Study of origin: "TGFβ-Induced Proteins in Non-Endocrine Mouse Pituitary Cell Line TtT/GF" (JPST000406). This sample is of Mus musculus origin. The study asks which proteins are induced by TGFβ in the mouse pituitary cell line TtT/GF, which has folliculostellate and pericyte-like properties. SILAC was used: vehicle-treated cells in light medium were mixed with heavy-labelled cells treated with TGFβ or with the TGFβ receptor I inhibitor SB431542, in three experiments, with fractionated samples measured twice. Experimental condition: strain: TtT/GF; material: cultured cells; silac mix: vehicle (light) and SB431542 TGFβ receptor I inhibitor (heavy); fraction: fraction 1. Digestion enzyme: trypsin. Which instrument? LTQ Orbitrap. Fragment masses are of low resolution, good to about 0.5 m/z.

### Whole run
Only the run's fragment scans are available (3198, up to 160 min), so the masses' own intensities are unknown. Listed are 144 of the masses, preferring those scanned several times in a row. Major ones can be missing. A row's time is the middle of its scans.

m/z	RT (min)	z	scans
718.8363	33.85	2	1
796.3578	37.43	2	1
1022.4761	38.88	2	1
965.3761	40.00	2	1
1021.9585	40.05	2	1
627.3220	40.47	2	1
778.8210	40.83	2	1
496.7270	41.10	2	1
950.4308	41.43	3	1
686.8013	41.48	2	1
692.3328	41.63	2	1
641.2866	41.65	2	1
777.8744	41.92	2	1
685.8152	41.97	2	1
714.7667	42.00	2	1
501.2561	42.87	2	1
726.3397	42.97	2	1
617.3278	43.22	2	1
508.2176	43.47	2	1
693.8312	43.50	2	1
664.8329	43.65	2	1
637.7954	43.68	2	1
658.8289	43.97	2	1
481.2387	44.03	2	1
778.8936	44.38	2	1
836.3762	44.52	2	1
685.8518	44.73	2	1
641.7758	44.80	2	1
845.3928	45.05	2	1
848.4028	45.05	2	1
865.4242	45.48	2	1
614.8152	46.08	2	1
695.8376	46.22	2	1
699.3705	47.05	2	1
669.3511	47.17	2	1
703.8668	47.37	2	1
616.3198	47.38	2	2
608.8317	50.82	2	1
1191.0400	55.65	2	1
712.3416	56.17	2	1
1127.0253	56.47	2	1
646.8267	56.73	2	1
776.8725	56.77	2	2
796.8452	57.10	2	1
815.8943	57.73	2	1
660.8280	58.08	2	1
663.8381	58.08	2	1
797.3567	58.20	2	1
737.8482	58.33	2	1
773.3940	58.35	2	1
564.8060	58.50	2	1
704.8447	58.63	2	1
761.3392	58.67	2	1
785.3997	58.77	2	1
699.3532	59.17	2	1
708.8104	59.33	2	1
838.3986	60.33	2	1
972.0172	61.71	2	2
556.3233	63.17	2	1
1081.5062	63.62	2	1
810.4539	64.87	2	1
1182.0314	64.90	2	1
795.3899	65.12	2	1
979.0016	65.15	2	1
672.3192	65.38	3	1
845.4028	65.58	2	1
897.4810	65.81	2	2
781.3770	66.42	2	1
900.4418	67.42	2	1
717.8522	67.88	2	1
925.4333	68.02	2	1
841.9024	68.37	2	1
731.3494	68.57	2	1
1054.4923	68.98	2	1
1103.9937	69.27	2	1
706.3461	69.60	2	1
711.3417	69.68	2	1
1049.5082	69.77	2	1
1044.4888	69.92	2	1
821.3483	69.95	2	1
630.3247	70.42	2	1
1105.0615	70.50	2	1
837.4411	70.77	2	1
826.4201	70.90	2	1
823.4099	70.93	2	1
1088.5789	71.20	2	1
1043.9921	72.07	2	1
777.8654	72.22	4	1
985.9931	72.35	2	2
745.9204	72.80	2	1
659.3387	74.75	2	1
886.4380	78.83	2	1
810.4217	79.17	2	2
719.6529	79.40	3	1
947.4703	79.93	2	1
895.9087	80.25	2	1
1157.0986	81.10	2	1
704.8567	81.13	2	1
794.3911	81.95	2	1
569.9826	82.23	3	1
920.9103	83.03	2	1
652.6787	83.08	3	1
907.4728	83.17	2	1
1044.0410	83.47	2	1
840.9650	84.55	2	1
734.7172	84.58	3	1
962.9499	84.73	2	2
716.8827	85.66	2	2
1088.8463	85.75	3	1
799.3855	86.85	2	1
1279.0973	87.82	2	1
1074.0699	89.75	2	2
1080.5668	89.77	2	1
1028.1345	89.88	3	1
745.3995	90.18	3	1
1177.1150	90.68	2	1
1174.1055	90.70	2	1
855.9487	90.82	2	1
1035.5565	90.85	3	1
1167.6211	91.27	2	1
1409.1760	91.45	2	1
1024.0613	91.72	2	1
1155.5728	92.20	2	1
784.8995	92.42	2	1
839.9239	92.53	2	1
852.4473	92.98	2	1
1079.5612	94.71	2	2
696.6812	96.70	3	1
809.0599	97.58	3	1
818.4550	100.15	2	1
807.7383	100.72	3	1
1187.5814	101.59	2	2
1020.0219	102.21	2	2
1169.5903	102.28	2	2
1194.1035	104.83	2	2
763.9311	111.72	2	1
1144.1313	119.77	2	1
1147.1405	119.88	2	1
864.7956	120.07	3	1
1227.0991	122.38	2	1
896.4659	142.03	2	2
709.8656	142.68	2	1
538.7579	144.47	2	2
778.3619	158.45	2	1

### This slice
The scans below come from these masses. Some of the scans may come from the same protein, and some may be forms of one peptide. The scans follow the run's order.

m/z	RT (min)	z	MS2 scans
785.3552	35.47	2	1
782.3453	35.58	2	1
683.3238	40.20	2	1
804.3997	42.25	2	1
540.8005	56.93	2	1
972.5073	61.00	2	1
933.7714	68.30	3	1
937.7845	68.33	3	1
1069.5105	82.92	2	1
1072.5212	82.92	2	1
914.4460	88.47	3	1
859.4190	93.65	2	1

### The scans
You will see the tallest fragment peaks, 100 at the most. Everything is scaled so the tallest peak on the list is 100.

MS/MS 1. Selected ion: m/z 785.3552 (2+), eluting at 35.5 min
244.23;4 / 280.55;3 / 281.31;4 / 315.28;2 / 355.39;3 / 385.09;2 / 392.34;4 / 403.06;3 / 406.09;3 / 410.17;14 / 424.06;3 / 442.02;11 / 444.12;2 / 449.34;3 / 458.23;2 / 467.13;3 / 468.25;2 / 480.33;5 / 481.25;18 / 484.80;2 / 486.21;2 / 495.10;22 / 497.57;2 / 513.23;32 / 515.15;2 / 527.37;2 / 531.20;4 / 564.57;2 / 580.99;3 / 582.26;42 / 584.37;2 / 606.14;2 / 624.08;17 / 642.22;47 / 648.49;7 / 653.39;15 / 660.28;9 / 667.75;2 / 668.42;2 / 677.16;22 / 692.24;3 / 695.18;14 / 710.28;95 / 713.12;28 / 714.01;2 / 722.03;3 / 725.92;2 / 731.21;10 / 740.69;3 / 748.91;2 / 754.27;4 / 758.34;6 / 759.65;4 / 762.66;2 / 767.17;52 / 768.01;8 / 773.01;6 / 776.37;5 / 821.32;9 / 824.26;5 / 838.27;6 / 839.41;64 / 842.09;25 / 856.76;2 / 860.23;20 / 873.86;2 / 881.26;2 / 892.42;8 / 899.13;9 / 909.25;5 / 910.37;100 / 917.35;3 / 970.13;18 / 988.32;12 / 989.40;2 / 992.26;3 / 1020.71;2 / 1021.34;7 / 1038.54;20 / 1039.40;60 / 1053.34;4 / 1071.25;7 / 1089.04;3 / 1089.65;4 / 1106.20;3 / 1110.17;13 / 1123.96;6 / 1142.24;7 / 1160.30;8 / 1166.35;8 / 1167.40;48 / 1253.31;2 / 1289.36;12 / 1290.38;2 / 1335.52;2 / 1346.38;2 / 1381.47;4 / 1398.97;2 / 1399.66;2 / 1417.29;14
Peak labels:
- y4, 410.17
- y5 +A, 481.25
- y6 +T, 582.26
- y7 +A, 653.39
- y8 +G, 710.28
- y9 +E, 839.41
- y10 +A, 910.37
- y11 +E, 1039.40
- y13 +GA, 1167.40
- y15 2+ +GE, 677.16
- b4, 403.06
- b6 +GA, 531.20
- b7 +E, 660.28
- b8 +A, 731.21
- b9 +E, 860.23
- b10 +G, 917.35
- b11 +A, 988.32
- b13 +TA, 1160.30
- b14 +E, 1289.36
- b15 +G, 1346.38
- y8-H2O, 692.24
- y9-H2O, 821.32
- y10-H2O, 892.42
- y11-H2O, 1021.34
- y15-H2O, 1335.52
- b4-H2O, 385.09
- b5-H2O, 442.02
- b6-H2O, 513.23
- b7-H2O, 642.22
- b8-H2O, 713.12
- b9-H2O, 842.09
- b10-H2O, 899.13
- b12-H2O, 1071.25
- p-H2O 2+, 776.37
- b8-H2O isotope, 714.01
- b11 isotope, 989.40
- b14 isotope, 1290.38
Sequence: ESGEGAEAEGATAEGAK(+6.02), 99%
Source protein: Myristoylated alanine-rich C-kinase substrate (Marcks, P26645)

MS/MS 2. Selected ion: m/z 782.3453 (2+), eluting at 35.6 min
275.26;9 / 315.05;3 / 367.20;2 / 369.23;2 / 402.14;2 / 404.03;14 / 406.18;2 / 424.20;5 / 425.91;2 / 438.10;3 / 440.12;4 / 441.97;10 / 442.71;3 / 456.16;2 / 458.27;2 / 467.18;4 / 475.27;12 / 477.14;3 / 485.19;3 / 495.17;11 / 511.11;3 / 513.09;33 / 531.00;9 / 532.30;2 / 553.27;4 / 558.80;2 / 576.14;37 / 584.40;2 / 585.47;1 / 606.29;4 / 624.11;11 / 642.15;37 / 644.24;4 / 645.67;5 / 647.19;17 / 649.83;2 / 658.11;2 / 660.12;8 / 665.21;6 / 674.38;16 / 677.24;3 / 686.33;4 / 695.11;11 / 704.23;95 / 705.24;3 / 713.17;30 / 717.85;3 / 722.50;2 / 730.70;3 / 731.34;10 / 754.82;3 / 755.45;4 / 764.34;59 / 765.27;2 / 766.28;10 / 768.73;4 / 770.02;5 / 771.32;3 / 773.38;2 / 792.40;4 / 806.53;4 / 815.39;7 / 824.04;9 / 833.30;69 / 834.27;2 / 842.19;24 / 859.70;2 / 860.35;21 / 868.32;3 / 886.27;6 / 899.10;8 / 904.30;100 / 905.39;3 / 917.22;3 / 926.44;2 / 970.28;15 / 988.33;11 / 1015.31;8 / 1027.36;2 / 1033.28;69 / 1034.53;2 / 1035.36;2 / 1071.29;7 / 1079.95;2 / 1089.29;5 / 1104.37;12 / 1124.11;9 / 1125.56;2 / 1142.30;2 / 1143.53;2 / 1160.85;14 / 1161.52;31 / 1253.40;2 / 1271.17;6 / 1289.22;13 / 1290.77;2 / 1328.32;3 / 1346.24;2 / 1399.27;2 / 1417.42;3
Relative to scan 1, this peptide measures about 6.02 Da lighter. Shared peaks include scan 1's b6, b7, b8, b9, b10, b11 and b14. Moved by the same mass: that scan's y4 to 404.03, y5 to 475.27, y6 to 576.14, y7 to 647.19, y8 to 704.23.
Peak labels:
- y3 +GAK, 275.26
- y4 +E, 404.03
- y5 +A, 475.27
- y6 +T, 576.14
- y7 +A, 647.19
- y8 +G, 704.23
- y9 +E, 833.30
- y10 +A, 904.30
- y11 +E, 1033.28
- y12 +A, 1104.37
- y13 +G, 1161.52
- y15 2+ +GE, 674.38
- y16 2+ +S, 717.85
- b6, 531.00
- b7 +E, 660.12
- b8 +A, 731.34
- b9 +E, 860.35
- b10 +G, 917.22
- b11 +A, 988.33
- b12 +T, 1089.29
- b14 +AE, 1289.22
- y8-H2O, 686.33
- y9-H2O, 815.39
- y10-H2O, 886.27
- y11-H2O, 1015.31
- b5-H2O, 441.97
- b6-H2O, 513.09
- b7-H2O, 642.15
- b8-H2O, 713.17
- b9-H2O, 842.19
- b10-H2O, 899.10
- b11-H2O, 970.28
- b12-H2O, 1071.29
- b15-H2O, 1328.32
- y8 isotope, 705.24
- y9 isotope, 834.27
- y10 isotope, 905.39
Sequence: ESGEGAEAEGATAEGAK, 99%
Source protein: Myristoylated alanine-rich C-kinase substrate (Marcks, P26645)

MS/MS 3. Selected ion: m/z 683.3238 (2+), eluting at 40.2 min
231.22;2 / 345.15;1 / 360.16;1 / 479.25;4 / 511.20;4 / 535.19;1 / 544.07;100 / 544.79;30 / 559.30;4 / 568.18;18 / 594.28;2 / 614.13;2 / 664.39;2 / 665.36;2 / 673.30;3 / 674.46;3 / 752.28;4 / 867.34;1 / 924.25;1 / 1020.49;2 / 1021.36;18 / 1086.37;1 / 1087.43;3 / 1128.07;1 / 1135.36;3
Peak labels:
- y4, 479.25
- y5 +D, 594.28
- y7 +AS, 752.28
- y10 +PGD, 1021.36
- y10 2+, 511.20
- y11 +N, 1135.36
- y11 2+, 568.18
- b2 +TE, 231.22
- b6, 614.13
- y6-NH3, 664.39
- y11-H2O 2+, 559.30
Sequence: TENPGDASDLQGR(+6.02), 99%
Source protein: Periplakin (Ppl, Q9R269)

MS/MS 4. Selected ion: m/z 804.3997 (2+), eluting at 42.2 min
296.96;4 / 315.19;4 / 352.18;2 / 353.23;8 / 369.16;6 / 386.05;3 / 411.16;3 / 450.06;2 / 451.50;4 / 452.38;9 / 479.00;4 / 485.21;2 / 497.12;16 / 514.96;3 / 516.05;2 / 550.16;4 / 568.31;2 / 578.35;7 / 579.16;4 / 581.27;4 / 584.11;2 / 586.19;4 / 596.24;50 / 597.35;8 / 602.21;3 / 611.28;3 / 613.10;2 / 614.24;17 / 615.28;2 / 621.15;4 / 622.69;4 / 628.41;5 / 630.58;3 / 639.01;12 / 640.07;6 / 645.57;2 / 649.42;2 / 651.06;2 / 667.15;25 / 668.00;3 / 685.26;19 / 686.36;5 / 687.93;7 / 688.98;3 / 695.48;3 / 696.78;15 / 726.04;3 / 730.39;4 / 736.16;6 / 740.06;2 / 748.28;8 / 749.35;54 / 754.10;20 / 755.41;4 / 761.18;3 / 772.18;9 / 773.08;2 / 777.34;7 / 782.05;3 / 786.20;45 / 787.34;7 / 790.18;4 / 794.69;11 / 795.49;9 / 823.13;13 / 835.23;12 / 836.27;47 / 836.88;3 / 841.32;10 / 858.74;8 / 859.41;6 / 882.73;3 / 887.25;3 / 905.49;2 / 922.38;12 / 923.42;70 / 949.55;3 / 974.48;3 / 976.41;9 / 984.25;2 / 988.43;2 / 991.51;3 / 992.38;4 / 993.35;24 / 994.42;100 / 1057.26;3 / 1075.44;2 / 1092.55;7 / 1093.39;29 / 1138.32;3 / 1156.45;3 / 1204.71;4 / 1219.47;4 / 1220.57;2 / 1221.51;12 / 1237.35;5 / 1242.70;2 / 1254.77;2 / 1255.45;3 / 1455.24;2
Peak labels:
- y3 +AEK(+6.02), 353.23
- y4 +V, 452.38
- y5 +E, 581.27
- y7 +PA, 749.35
- y8 +S, 836.27
- y9 +S, 923.42
- y10 +A, 994.42
- y11 +V, 1093.39
- y12 +Q, 1221.51
- y12 2+, 611.28
- b6, 614.24
- b7 +A, 685.26
- b8 +S, 772.18
- b9 +S, 859.41
- b12 +PAE, 1156.45
- b13 +V, 1255.45
- y9-H2O, 905.49
- y10-H2O, 976.41
- y11-H2O, 1075.44
- b4-H2O, 369.16
- b5-H2O, 497.12
- b6-H2O, 596.24
- b7-H2O, 667.15
- b9-H2O, 841.32
- a6, 586.19
- b6-H2O isotope, 597.35
- b6 isotope, 615.28
- b7-H2O isotope, 668.00
- b7 isotope, 686.36
- b8 isotope, 773.08
Sequence: EAGEQVASSPAEVAEK(+6.02), 99%
Source protein: 3-hydroxyisobutyrate dehydrogenase, mitochondrial (Hibadh, Q99L13)

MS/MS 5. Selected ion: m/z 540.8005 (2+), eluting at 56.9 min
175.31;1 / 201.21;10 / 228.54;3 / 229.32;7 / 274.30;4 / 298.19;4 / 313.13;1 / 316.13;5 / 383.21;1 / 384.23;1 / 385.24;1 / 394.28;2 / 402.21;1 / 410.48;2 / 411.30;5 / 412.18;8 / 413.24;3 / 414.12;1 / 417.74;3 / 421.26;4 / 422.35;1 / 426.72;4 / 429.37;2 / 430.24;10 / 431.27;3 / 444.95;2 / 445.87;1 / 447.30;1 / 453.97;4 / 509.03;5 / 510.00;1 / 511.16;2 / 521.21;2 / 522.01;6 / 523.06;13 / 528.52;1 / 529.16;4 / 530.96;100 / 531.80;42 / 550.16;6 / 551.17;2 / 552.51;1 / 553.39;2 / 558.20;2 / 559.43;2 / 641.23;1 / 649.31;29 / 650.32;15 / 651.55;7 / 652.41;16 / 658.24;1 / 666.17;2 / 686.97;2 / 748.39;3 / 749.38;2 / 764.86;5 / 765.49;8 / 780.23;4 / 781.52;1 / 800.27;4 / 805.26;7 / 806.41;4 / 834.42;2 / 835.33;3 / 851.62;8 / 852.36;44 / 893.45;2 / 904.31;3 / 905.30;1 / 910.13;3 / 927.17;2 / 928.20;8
Peak labels:
- y3 +IQK(+6.02), 394.28
- y4 +E, 523.06
- y5 +E, 652.41
- y6 +L, 765.49
- y7 +S, 852.36
- y7 2+, 426.72
- b3 +DLS, 316.13
- b4 +L, 429.37
- b7 +EEI, 800.27
- b8 +Q, 928.20
- y6-NH3, 748.39
- b3-H2O, 298.19
- b4-H2O, 411.30
- a2, 201.21
Sequence: DLSLEEIQK(+6.02), 99%
Source protein: Stathmin (Stmn1, P54227) (or a close relative)

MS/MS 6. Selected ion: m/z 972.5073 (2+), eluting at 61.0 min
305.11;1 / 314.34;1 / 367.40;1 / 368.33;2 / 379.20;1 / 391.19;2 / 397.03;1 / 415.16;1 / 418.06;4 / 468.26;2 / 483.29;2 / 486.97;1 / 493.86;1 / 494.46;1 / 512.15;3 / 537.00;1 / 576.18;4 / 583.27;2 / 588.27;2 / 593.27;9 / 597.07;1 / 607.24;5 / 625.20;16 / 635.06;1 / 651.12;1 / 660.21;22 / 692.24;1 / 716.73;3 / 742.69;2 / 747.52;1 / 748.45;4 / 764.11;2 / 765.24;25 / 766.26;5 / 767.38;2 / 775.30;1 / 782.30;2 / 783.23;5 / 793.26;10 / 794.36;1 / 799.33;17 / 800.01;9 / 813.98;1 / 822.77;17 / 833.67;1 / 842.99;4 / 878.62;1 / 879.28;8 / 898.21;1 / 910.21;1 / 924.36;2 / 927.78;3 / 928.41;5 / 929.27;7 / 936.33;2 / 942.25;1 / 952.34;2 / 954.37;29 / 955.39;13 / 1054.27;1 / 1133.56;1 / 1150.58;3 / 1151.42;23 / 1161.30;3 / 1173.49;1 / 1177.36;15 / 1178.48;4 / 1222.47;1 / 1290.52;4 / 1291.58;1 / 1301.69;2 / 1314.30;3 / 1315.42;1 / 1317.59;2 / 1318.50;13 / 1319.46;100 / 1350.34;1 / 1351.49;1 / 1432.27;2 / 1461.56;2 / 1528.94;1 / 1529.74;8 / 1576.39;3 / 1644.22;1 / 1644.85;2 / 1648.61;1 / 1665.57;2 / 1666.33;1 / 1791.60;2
Peak labels:
- y8, 783.23
- y12, 1151.42
- y12 2+, 576.18
- y14 +PA, 1319.46
- y14 2+, 660.21
- y15 2+ +I, 716.73
- y16 +P, 1529.74
- y17 +D, 1644.85
- y17 2+, 822.77
- y18 2+ +I, 879.28
- b5, 512.15
- b6 +I, 625.20
- b8 +PA, 793.26
- b12, 1161.30
- y14-H2O, 1301.69
- b6-H2O, 607.24
- b8 isotope, 794.36
Sequence: SVIDPIPAPVGDSNVDSGAK(+6.02), 99%
Source protein: Serine/threonine-protein kinase PAK 2 (Pak2, Q8CIN4)

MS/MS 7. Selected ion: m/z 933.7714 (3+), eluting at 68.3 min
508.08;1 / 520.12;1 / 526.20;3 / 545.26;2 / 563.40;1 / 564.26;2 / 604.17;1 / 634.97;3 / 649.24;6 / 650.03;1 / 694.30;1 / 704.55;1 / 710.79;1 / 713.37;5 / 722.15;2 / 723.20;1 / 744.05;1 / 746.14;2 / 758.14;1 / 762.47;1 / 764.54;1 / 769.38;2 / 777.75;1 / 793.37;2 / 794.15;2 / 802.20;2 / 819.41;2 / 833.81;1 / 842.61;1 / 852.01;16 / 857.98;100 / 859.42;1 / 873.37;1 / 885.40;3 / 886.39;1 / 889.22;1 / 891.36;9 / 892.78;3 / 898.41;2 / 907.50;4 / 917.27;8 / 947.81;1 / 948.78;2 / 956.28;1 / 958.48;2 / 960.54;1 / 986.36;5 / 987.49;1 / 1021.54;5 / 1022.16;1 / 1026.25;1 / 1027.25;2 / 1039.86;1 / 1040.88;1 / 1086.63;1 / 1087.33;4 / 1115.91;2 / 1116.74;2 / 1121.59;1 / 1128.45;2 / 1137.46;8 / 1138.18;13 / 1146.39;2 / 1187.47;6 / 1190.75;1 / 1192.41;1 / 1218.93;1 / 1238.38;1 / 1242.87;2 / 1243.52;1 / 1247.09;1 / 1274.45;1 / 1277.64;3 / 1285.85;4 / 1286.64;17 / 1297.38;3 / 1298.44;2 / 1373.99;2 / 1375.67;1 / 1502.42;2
Peak labels:
- y6, 634.97
- y7 +S, 722.15
- y8 +Y, 885.40
- y9 +T, 986.36
- y12 +PDV, 1297.38
- y12 2+, 649.24
- y13 2+ +K, 713.37
- y18 2+, 1021.54
- y19 2+ +M, 1087.33
- y20 2+ +T, 1137.46
- y21 2+ +V, 1187.47
- y23 2+ +PT, 1285.85
- b5, 526.20
- b15 2+, 857.98
- b16 2+ +V, 907.50
- y23-H2O 3+ or y23-NH3 3+, 852.01
- y7 isotope, 723.20
- y8 isotope, 886.39
- y9 isotope, 987.49
- y12 isotope, 1298.44
Sequence: IDPTVTMMQVEEKPDVTYSDVGGC(+57.02)K, 99%
Source protein: 26S proteasome regulatory subunit 7 (Psmc2, P46471)

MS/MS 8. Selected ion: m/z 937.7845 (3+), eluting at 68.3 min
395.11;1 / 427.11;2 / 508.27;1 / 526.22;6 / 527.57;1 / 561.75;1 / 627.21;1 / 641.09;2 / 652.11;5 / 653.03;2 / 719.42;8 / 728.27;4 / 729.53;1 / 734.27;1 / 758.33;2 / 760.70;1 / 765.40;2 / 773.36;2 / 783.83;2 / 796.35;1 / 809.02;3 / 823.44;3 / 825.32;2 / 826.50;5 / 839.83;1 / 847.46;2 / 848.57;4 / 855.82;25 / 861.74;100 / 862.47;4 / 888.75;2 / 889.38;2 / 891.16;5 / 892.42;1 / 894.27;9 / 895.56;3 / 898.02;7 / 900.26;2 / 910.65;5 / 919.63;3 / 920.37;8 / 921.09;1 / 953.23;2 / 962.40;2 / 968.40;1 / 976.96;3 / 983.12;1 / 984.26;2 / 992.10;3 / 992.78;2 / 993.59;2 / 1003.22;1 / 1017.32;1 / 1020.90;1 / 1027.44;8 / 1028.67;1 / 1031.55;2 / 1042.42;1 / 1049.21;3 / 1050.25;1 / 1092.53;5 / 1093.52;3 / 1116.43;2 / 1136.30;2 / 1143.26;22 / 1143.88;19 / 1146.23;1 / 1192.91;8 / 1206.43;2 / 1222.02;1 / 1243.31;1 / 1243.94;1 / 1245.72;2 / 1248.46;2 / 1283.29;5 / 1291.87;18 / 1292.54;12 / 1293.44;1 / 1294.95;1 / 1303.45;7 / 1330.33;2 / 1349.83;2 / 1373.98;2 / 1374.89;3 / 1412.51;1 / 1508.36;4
Compared with scan 7, the neutral mass is about 12.04 Da heavier. Moved by the same mass, divided by the ion's charge: scan 7's y13 2+ to 719.42, y18 2+ to 1027.44, y23 2+ to 1291.87.
Peak labels:
- y7, 728.27
- y8 +Y, 891.16
- y12, 1303.45
- y12 2+, 652.11
- y13 2+ +K(+6.02), 719.42
- y15 2+ +EE, 848.57
- y16 2+ +V, 898.02
- y18 2+ +MQ, 1027.44
- y23 2+, 1291.87
- y23 3+, 861.74
- b8, 889.38
- b16 2+, 910.65
- b24 2+, 1330.33
- y23-H2O 3+, 855.82
- y24-H2O 3+, 894.27
- y20 2+ or b20 2+, 1143.26
Sequence: IDPTVTMMQVEEK(+6.02)PDVTYSDVGGC(+57.02)K(+6.02), 99%
Source protein: 26S proteasome regulatory subunit 7 (Psmc2, P46471)

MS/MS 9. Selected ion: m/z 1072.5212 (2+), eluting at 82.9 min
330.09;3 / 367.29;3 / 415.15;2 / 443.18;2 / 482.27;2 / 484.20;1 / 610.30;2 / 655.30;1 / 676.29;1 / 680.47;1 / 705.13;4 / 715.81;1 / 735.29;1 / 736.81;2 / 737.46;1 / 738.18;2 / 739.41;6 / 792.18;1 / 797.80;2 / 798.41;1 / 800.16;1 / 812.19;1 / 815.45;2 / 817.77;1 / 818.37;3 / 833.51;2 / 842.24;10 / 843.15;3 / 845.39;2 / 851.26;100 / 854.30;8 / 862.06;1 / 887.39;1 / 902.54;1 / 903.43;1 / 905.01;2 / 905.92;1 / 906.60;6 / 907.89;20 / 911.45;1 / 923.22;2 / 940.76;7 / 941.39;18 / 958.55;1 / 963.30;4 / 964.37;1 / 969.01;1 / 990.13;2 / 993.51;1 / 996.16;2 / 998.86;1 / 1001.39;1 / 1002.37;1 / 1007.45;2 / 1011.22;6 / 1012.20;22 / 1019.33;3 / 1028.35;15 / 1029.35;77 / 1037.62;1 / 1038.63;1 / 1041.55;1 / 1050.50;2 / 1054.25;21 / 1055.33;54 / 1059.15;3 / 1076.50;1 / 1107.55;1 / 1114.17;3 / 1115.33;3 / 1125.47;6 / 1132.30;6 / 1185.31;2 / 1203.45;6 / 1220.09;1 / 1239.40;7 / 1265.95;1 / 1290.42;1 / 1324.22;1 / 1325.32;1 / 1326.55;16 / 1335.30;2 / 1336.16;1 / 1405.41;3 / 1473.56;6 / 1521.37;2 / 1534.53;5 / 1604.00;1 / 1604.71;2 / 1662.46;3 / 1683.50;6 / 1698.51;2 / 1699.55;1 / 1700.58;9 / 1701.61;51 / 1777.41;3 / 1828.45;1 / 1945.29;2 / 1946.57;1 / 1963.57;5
Peak labels:
- y3 +SVR(+6.02), 367.29
- y5 +QD, 610.30
- y6 +E, 739.41
- y7 +D, 854.30
- y8 +S, 941.39
- y9 +A, 1012.20
- y10 +L, 1125.47
- y11 +N, 1239.40
- y12 +S, 1326.55
- y13 +F, 1473.56
- y14 +M, 1604.71
- y15 +P, 1701.61
- y15 2+, 851.26
- y16 2+ +I, 907.89
- y18 2+ +EI, 1029.35
- b3 +SEI, 330.09
- b4 +I, 443.18
- b7 +PMF, 818.37
- b9 +SN, 1019.33
- b10 +L, 1132.30
- b11 +A, 1203.45
- b13 +SD, 1405.41
- b14 +E, 1534.53
- b15 +Q, 1662.46
- b16 +D, 1777.41
- b18 +SV, 1963.57
- y15-H2O, 1683.50
- y15-H2O 2+, 842.24
- b11-H2O, 1185.31
- a4, 415.15
Sequence: SEIIPMFSNLASDEQDSVR(+6.02), 99%
Source protein: Serine/threonine-protein phosphatase 2A 65 kDa regulatory subunit A alpha isoform (Ppp2r1a, Q76MZ3)

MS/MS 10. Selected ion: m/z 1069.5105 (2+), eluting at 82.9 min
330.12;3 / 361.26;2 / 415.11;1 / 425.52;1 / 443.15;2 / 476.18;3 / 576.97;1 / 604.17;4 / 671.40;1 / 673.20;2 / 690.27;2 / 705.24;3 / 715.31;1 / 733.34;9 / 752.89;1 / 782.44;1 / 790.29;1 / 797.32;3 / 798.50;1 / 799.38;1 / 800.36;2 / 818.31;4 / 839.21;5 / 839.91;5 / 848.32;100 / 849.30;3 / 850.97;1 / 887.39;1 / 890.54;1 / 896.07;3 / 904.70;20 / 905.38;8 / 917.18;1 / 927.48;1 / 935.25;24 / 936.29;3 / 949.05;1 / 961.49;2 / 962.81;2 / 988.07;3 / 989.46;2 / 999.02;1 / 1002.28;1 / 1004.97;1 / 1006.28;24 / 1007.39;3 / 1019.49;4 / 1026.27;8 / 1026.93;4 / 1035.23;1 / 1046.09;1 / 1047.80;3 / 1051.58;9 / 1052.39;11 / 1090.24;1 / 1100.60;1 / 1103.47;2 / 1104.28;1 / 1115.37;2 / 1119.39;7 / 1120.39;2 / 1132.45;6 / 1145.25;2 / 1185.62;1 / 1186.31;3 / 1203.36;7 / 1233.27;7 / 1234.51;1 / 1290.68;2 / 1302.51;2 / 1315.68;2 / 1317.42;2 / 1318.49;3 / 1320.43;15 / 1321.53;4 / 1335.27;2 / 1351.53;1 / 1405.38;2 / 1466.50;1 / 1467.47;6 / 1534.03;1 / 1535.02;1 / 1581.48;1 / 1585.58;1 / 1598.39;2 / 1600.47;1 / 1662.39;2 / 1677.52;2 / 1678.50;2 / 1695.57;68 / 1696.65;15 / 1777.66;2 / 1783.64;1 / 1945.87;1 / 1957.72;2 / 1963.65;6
Relative to scan 9, the neutral mass is about 6.02 Da lighter. The peaks in common include scan 9's b3, b4, b7, b9, b10, b11, b13 and b18. Shifted by that mass: scan 9's y5 to 604.17, y6 to 733.34, y7 to 848.32, y8 to 935.25, y9 to 1006.28.
Peak labels:
- y4, 476.18
- y5 +Q, 604.17
- y6 +E, 733.34
- y7 +D, 848.32
- y8 +S, 935.25
- y9 +A, 1006.28
- y10 +L, 1119.39
- y11 +N, 1233.27
- y12 +S, 1320.43
- y13 +F, 1467.47
- y14 +M, 1598.39
- y15 +P, 1695.57
- y16 2+ +I, 904.70
- y17 2+ +I, 961.49
- y18 2+ +E, 1026.27
- b3 +SEI, 330.12
- b4 +I, 443.15
- b7 +PMF, 818.31
- b8 +S, 905.38
- b9 +N, 1019.49
- b10 +L, 1132.45
- b11 +A, 1203.36
- b13 +SD, 1405.38
- b18, 1963.65
- y15-NH3, 1678.50
- y15-H2O 2+, 839.21
- b7-H2O, 800.36
- b11-NH3, 1186.31
- y7 isotope, 849.30
- y8 isotope, 936.29
- y9 isotope, 1007.39
- y10 isotope, 1120.39
- y12 isotope, 1321.53
- y15 isotope, 1696.65
Sequence: SEIIPMFSNLASDEQDSVR, 99%
Source protein: Serine/threonine-protein phosphatase 2A 65 kDa regulatory subunit A alpha isoform (Ppp2r1a, Q76MZ3)

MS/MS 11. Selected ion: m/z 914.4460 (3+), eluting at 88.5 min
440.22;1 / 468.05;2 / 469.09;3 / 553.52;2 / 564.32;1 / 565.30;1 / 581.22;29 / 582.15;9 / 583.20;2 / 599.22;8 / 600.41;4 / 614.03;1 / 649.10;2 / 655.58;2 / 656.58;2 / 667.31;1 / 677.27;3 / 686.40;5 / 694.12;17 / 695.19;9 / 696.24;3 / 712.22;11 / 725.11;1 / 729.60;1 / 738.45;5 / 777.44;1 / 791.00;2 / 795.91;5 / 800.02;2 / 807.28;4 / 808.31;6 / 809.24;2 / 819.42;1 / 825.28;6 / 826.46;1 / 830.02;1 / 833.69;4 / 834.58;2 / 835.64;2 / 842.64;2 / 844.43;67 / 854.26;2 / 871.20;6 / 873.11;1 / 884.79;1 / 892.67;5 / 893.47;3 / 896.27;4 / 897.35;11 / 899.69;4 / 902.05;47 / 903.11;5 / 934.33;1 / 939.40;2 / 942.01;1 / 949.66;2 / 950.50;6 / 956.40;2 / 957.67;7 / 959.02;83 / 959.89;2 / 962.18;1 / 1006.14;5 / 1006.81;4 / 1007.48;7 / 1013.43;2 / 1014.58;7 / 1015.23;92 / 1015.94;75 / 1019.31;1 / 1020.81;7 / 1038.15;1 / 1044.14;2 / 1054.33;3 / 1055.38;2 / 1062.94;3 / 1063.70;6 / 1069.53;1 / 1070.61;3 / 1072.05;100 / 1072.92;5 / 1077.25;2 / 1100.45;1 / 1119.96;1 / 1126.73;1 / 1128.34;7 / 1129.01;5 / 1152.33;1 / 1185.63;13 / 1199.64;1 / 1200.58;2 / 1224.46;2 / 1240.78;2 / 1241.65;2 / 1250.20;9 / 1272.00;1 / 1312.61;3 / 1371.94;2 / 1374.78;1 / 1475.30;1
Peak labels:
- y11 2+, 738.45
- y12 2+ +D, 795.91
- y13 2+ +P, 844.43
- y14 2+ +D, 902.05
- y15 2+ +N, 959.02
- y16 2+ +L, 1015.23
- y17 2+ +I, 1072.05
- y19 2+ +NL, 1185.63
- y20 2+ +E, 1250.20
- b5, 599.22
- b6 +I, 712.22
- b7 +L, 825.28
- b8 +N, 939.40
- b9 +D, 1054.33
- b4-NH3, 469.09
- b5-H2O, 581.22
- b6-H2O, 694.12
- b7-H2O, 807.28
- b7-NH3, 808.31
- b5-H2O isotope, 582.15
- b5 isotope, 600.41
- b6-H2O isotope, 695.19
- b7-NH3 isotope, 809.24
- b7 isotope, 826.46
- b9 isotope, 1055.38
Sequence: EIENLILNDPDFQHEDYNFLTR(+6.02), 99%
Source protein: Peroxisomal acyl-coenzyme A oxidase 1 (Acox1, Q9R0H0)

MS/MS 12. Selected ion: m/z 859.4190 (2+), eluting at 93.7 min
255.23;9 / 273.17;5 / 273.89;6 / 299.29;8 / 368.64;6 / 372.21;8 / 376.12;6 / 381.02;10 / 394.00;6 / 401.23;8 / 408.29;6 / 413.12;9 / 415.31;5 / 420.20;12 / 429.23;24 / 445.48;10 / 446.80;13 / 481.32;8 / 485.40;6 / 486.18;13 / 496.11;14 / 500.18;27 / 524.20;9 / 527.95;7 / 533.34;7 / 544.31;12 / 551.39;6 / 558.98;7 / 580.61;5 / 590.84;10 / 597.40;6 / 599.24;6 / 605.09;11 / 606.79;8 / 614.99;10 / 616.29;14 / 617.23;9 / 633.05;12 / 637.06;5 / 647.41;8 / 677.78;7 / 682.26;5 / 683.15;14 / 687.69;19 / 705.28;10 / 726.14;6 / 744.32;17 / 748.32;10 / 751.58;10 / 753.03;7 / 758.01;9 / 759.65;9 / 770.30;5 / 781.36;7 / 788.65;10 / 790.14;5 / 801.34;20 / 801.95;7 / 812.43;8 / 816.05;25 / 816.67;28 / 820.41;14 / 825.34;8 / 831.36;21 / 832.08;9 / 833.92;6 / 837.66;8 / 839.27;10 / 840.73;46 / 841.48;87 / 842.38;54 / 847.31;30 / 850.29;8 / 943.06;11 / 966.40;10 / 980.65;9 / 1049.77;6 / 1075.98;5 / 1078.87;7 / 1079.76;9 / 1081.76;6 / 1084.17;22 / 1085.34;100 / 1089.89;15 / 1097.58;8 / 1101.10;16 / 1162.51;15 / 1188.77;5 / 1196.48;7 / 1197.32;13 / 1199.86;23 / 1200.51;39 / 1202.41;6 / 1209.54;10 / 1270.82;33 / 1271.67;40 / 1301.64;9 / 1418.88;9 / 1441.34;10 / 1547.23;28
Peak labels:
- y3 +WFK(+6.02), 486.18
- y8, 1085.34
- y9 +D, 1200.51
- y10 +A, 1271.67
- b6, 633.05
- y4-H2O, 599.24
- b4-H2O, 429.23
- b5-H2O, 500.18
- a6, 605.09
- p-H2O 2+, 850.29
Sequence: EFGIADPEEIMWFK(+6.02), 99%
Source protein: Peroxisomal acyl-coenzyme A oxidase 1 (Acox1, Q9R0H0)

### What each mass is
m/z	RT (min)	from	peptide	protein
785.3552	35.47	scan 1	ESGEGAEAEGATAEGAK(+6.02)	Marcks
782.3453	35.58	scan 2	ESGEGAEAEGATAEGAK	Marcks
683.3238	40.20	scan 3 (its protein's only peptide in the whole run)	TENPGDASDLQGR(+6.02)	Ppl (rests on one peptide)
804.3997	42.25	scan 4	EAGEQVASSPAEVAEK(+6.02)	Hibadh
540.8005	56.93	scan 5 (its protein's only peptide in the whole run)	DLSLEEIQK(+6.02)	Stmn1 (or a close relative) (rests on one peptide)
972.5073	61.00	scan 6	SVIDPIPAPVGDSNVDSGAK(+6.02)	Pak2
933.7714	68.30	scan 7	IDPTVTMMQVEEKPDVTYSDVGGC(+57.02)K	Psmc2
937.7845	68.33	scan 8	IDPTVTMMQVEEK(+6.02)PDVTYSDVGGC(+57.02)K(+6.02)	Psmc2
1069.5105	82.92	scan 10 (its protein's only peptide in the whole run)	SEIIPMFSNLASDEQDSVR	Ppp2r1a (rests on one peptide)
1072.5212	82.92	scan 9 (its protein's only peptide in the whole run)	SEIIPMFSNLASDEQDSVR(+6.02)	Ppp2r1a (rests on one peptide)
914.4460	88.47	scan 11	EIENLILNDPDFQHEDYNFLTR(+6.02)	Acox1
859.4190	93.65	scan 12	EFGIADPEEIMWFK(+6.02)	Acox1

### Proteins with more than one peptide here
- Scans 11 and 12: 2 peptides of Peroxisomal acyl-coenzyme A oxidase 1 (Acox1, Q9R0H0). These scans cover residues 35-56 and 76-89 of its 661 residues.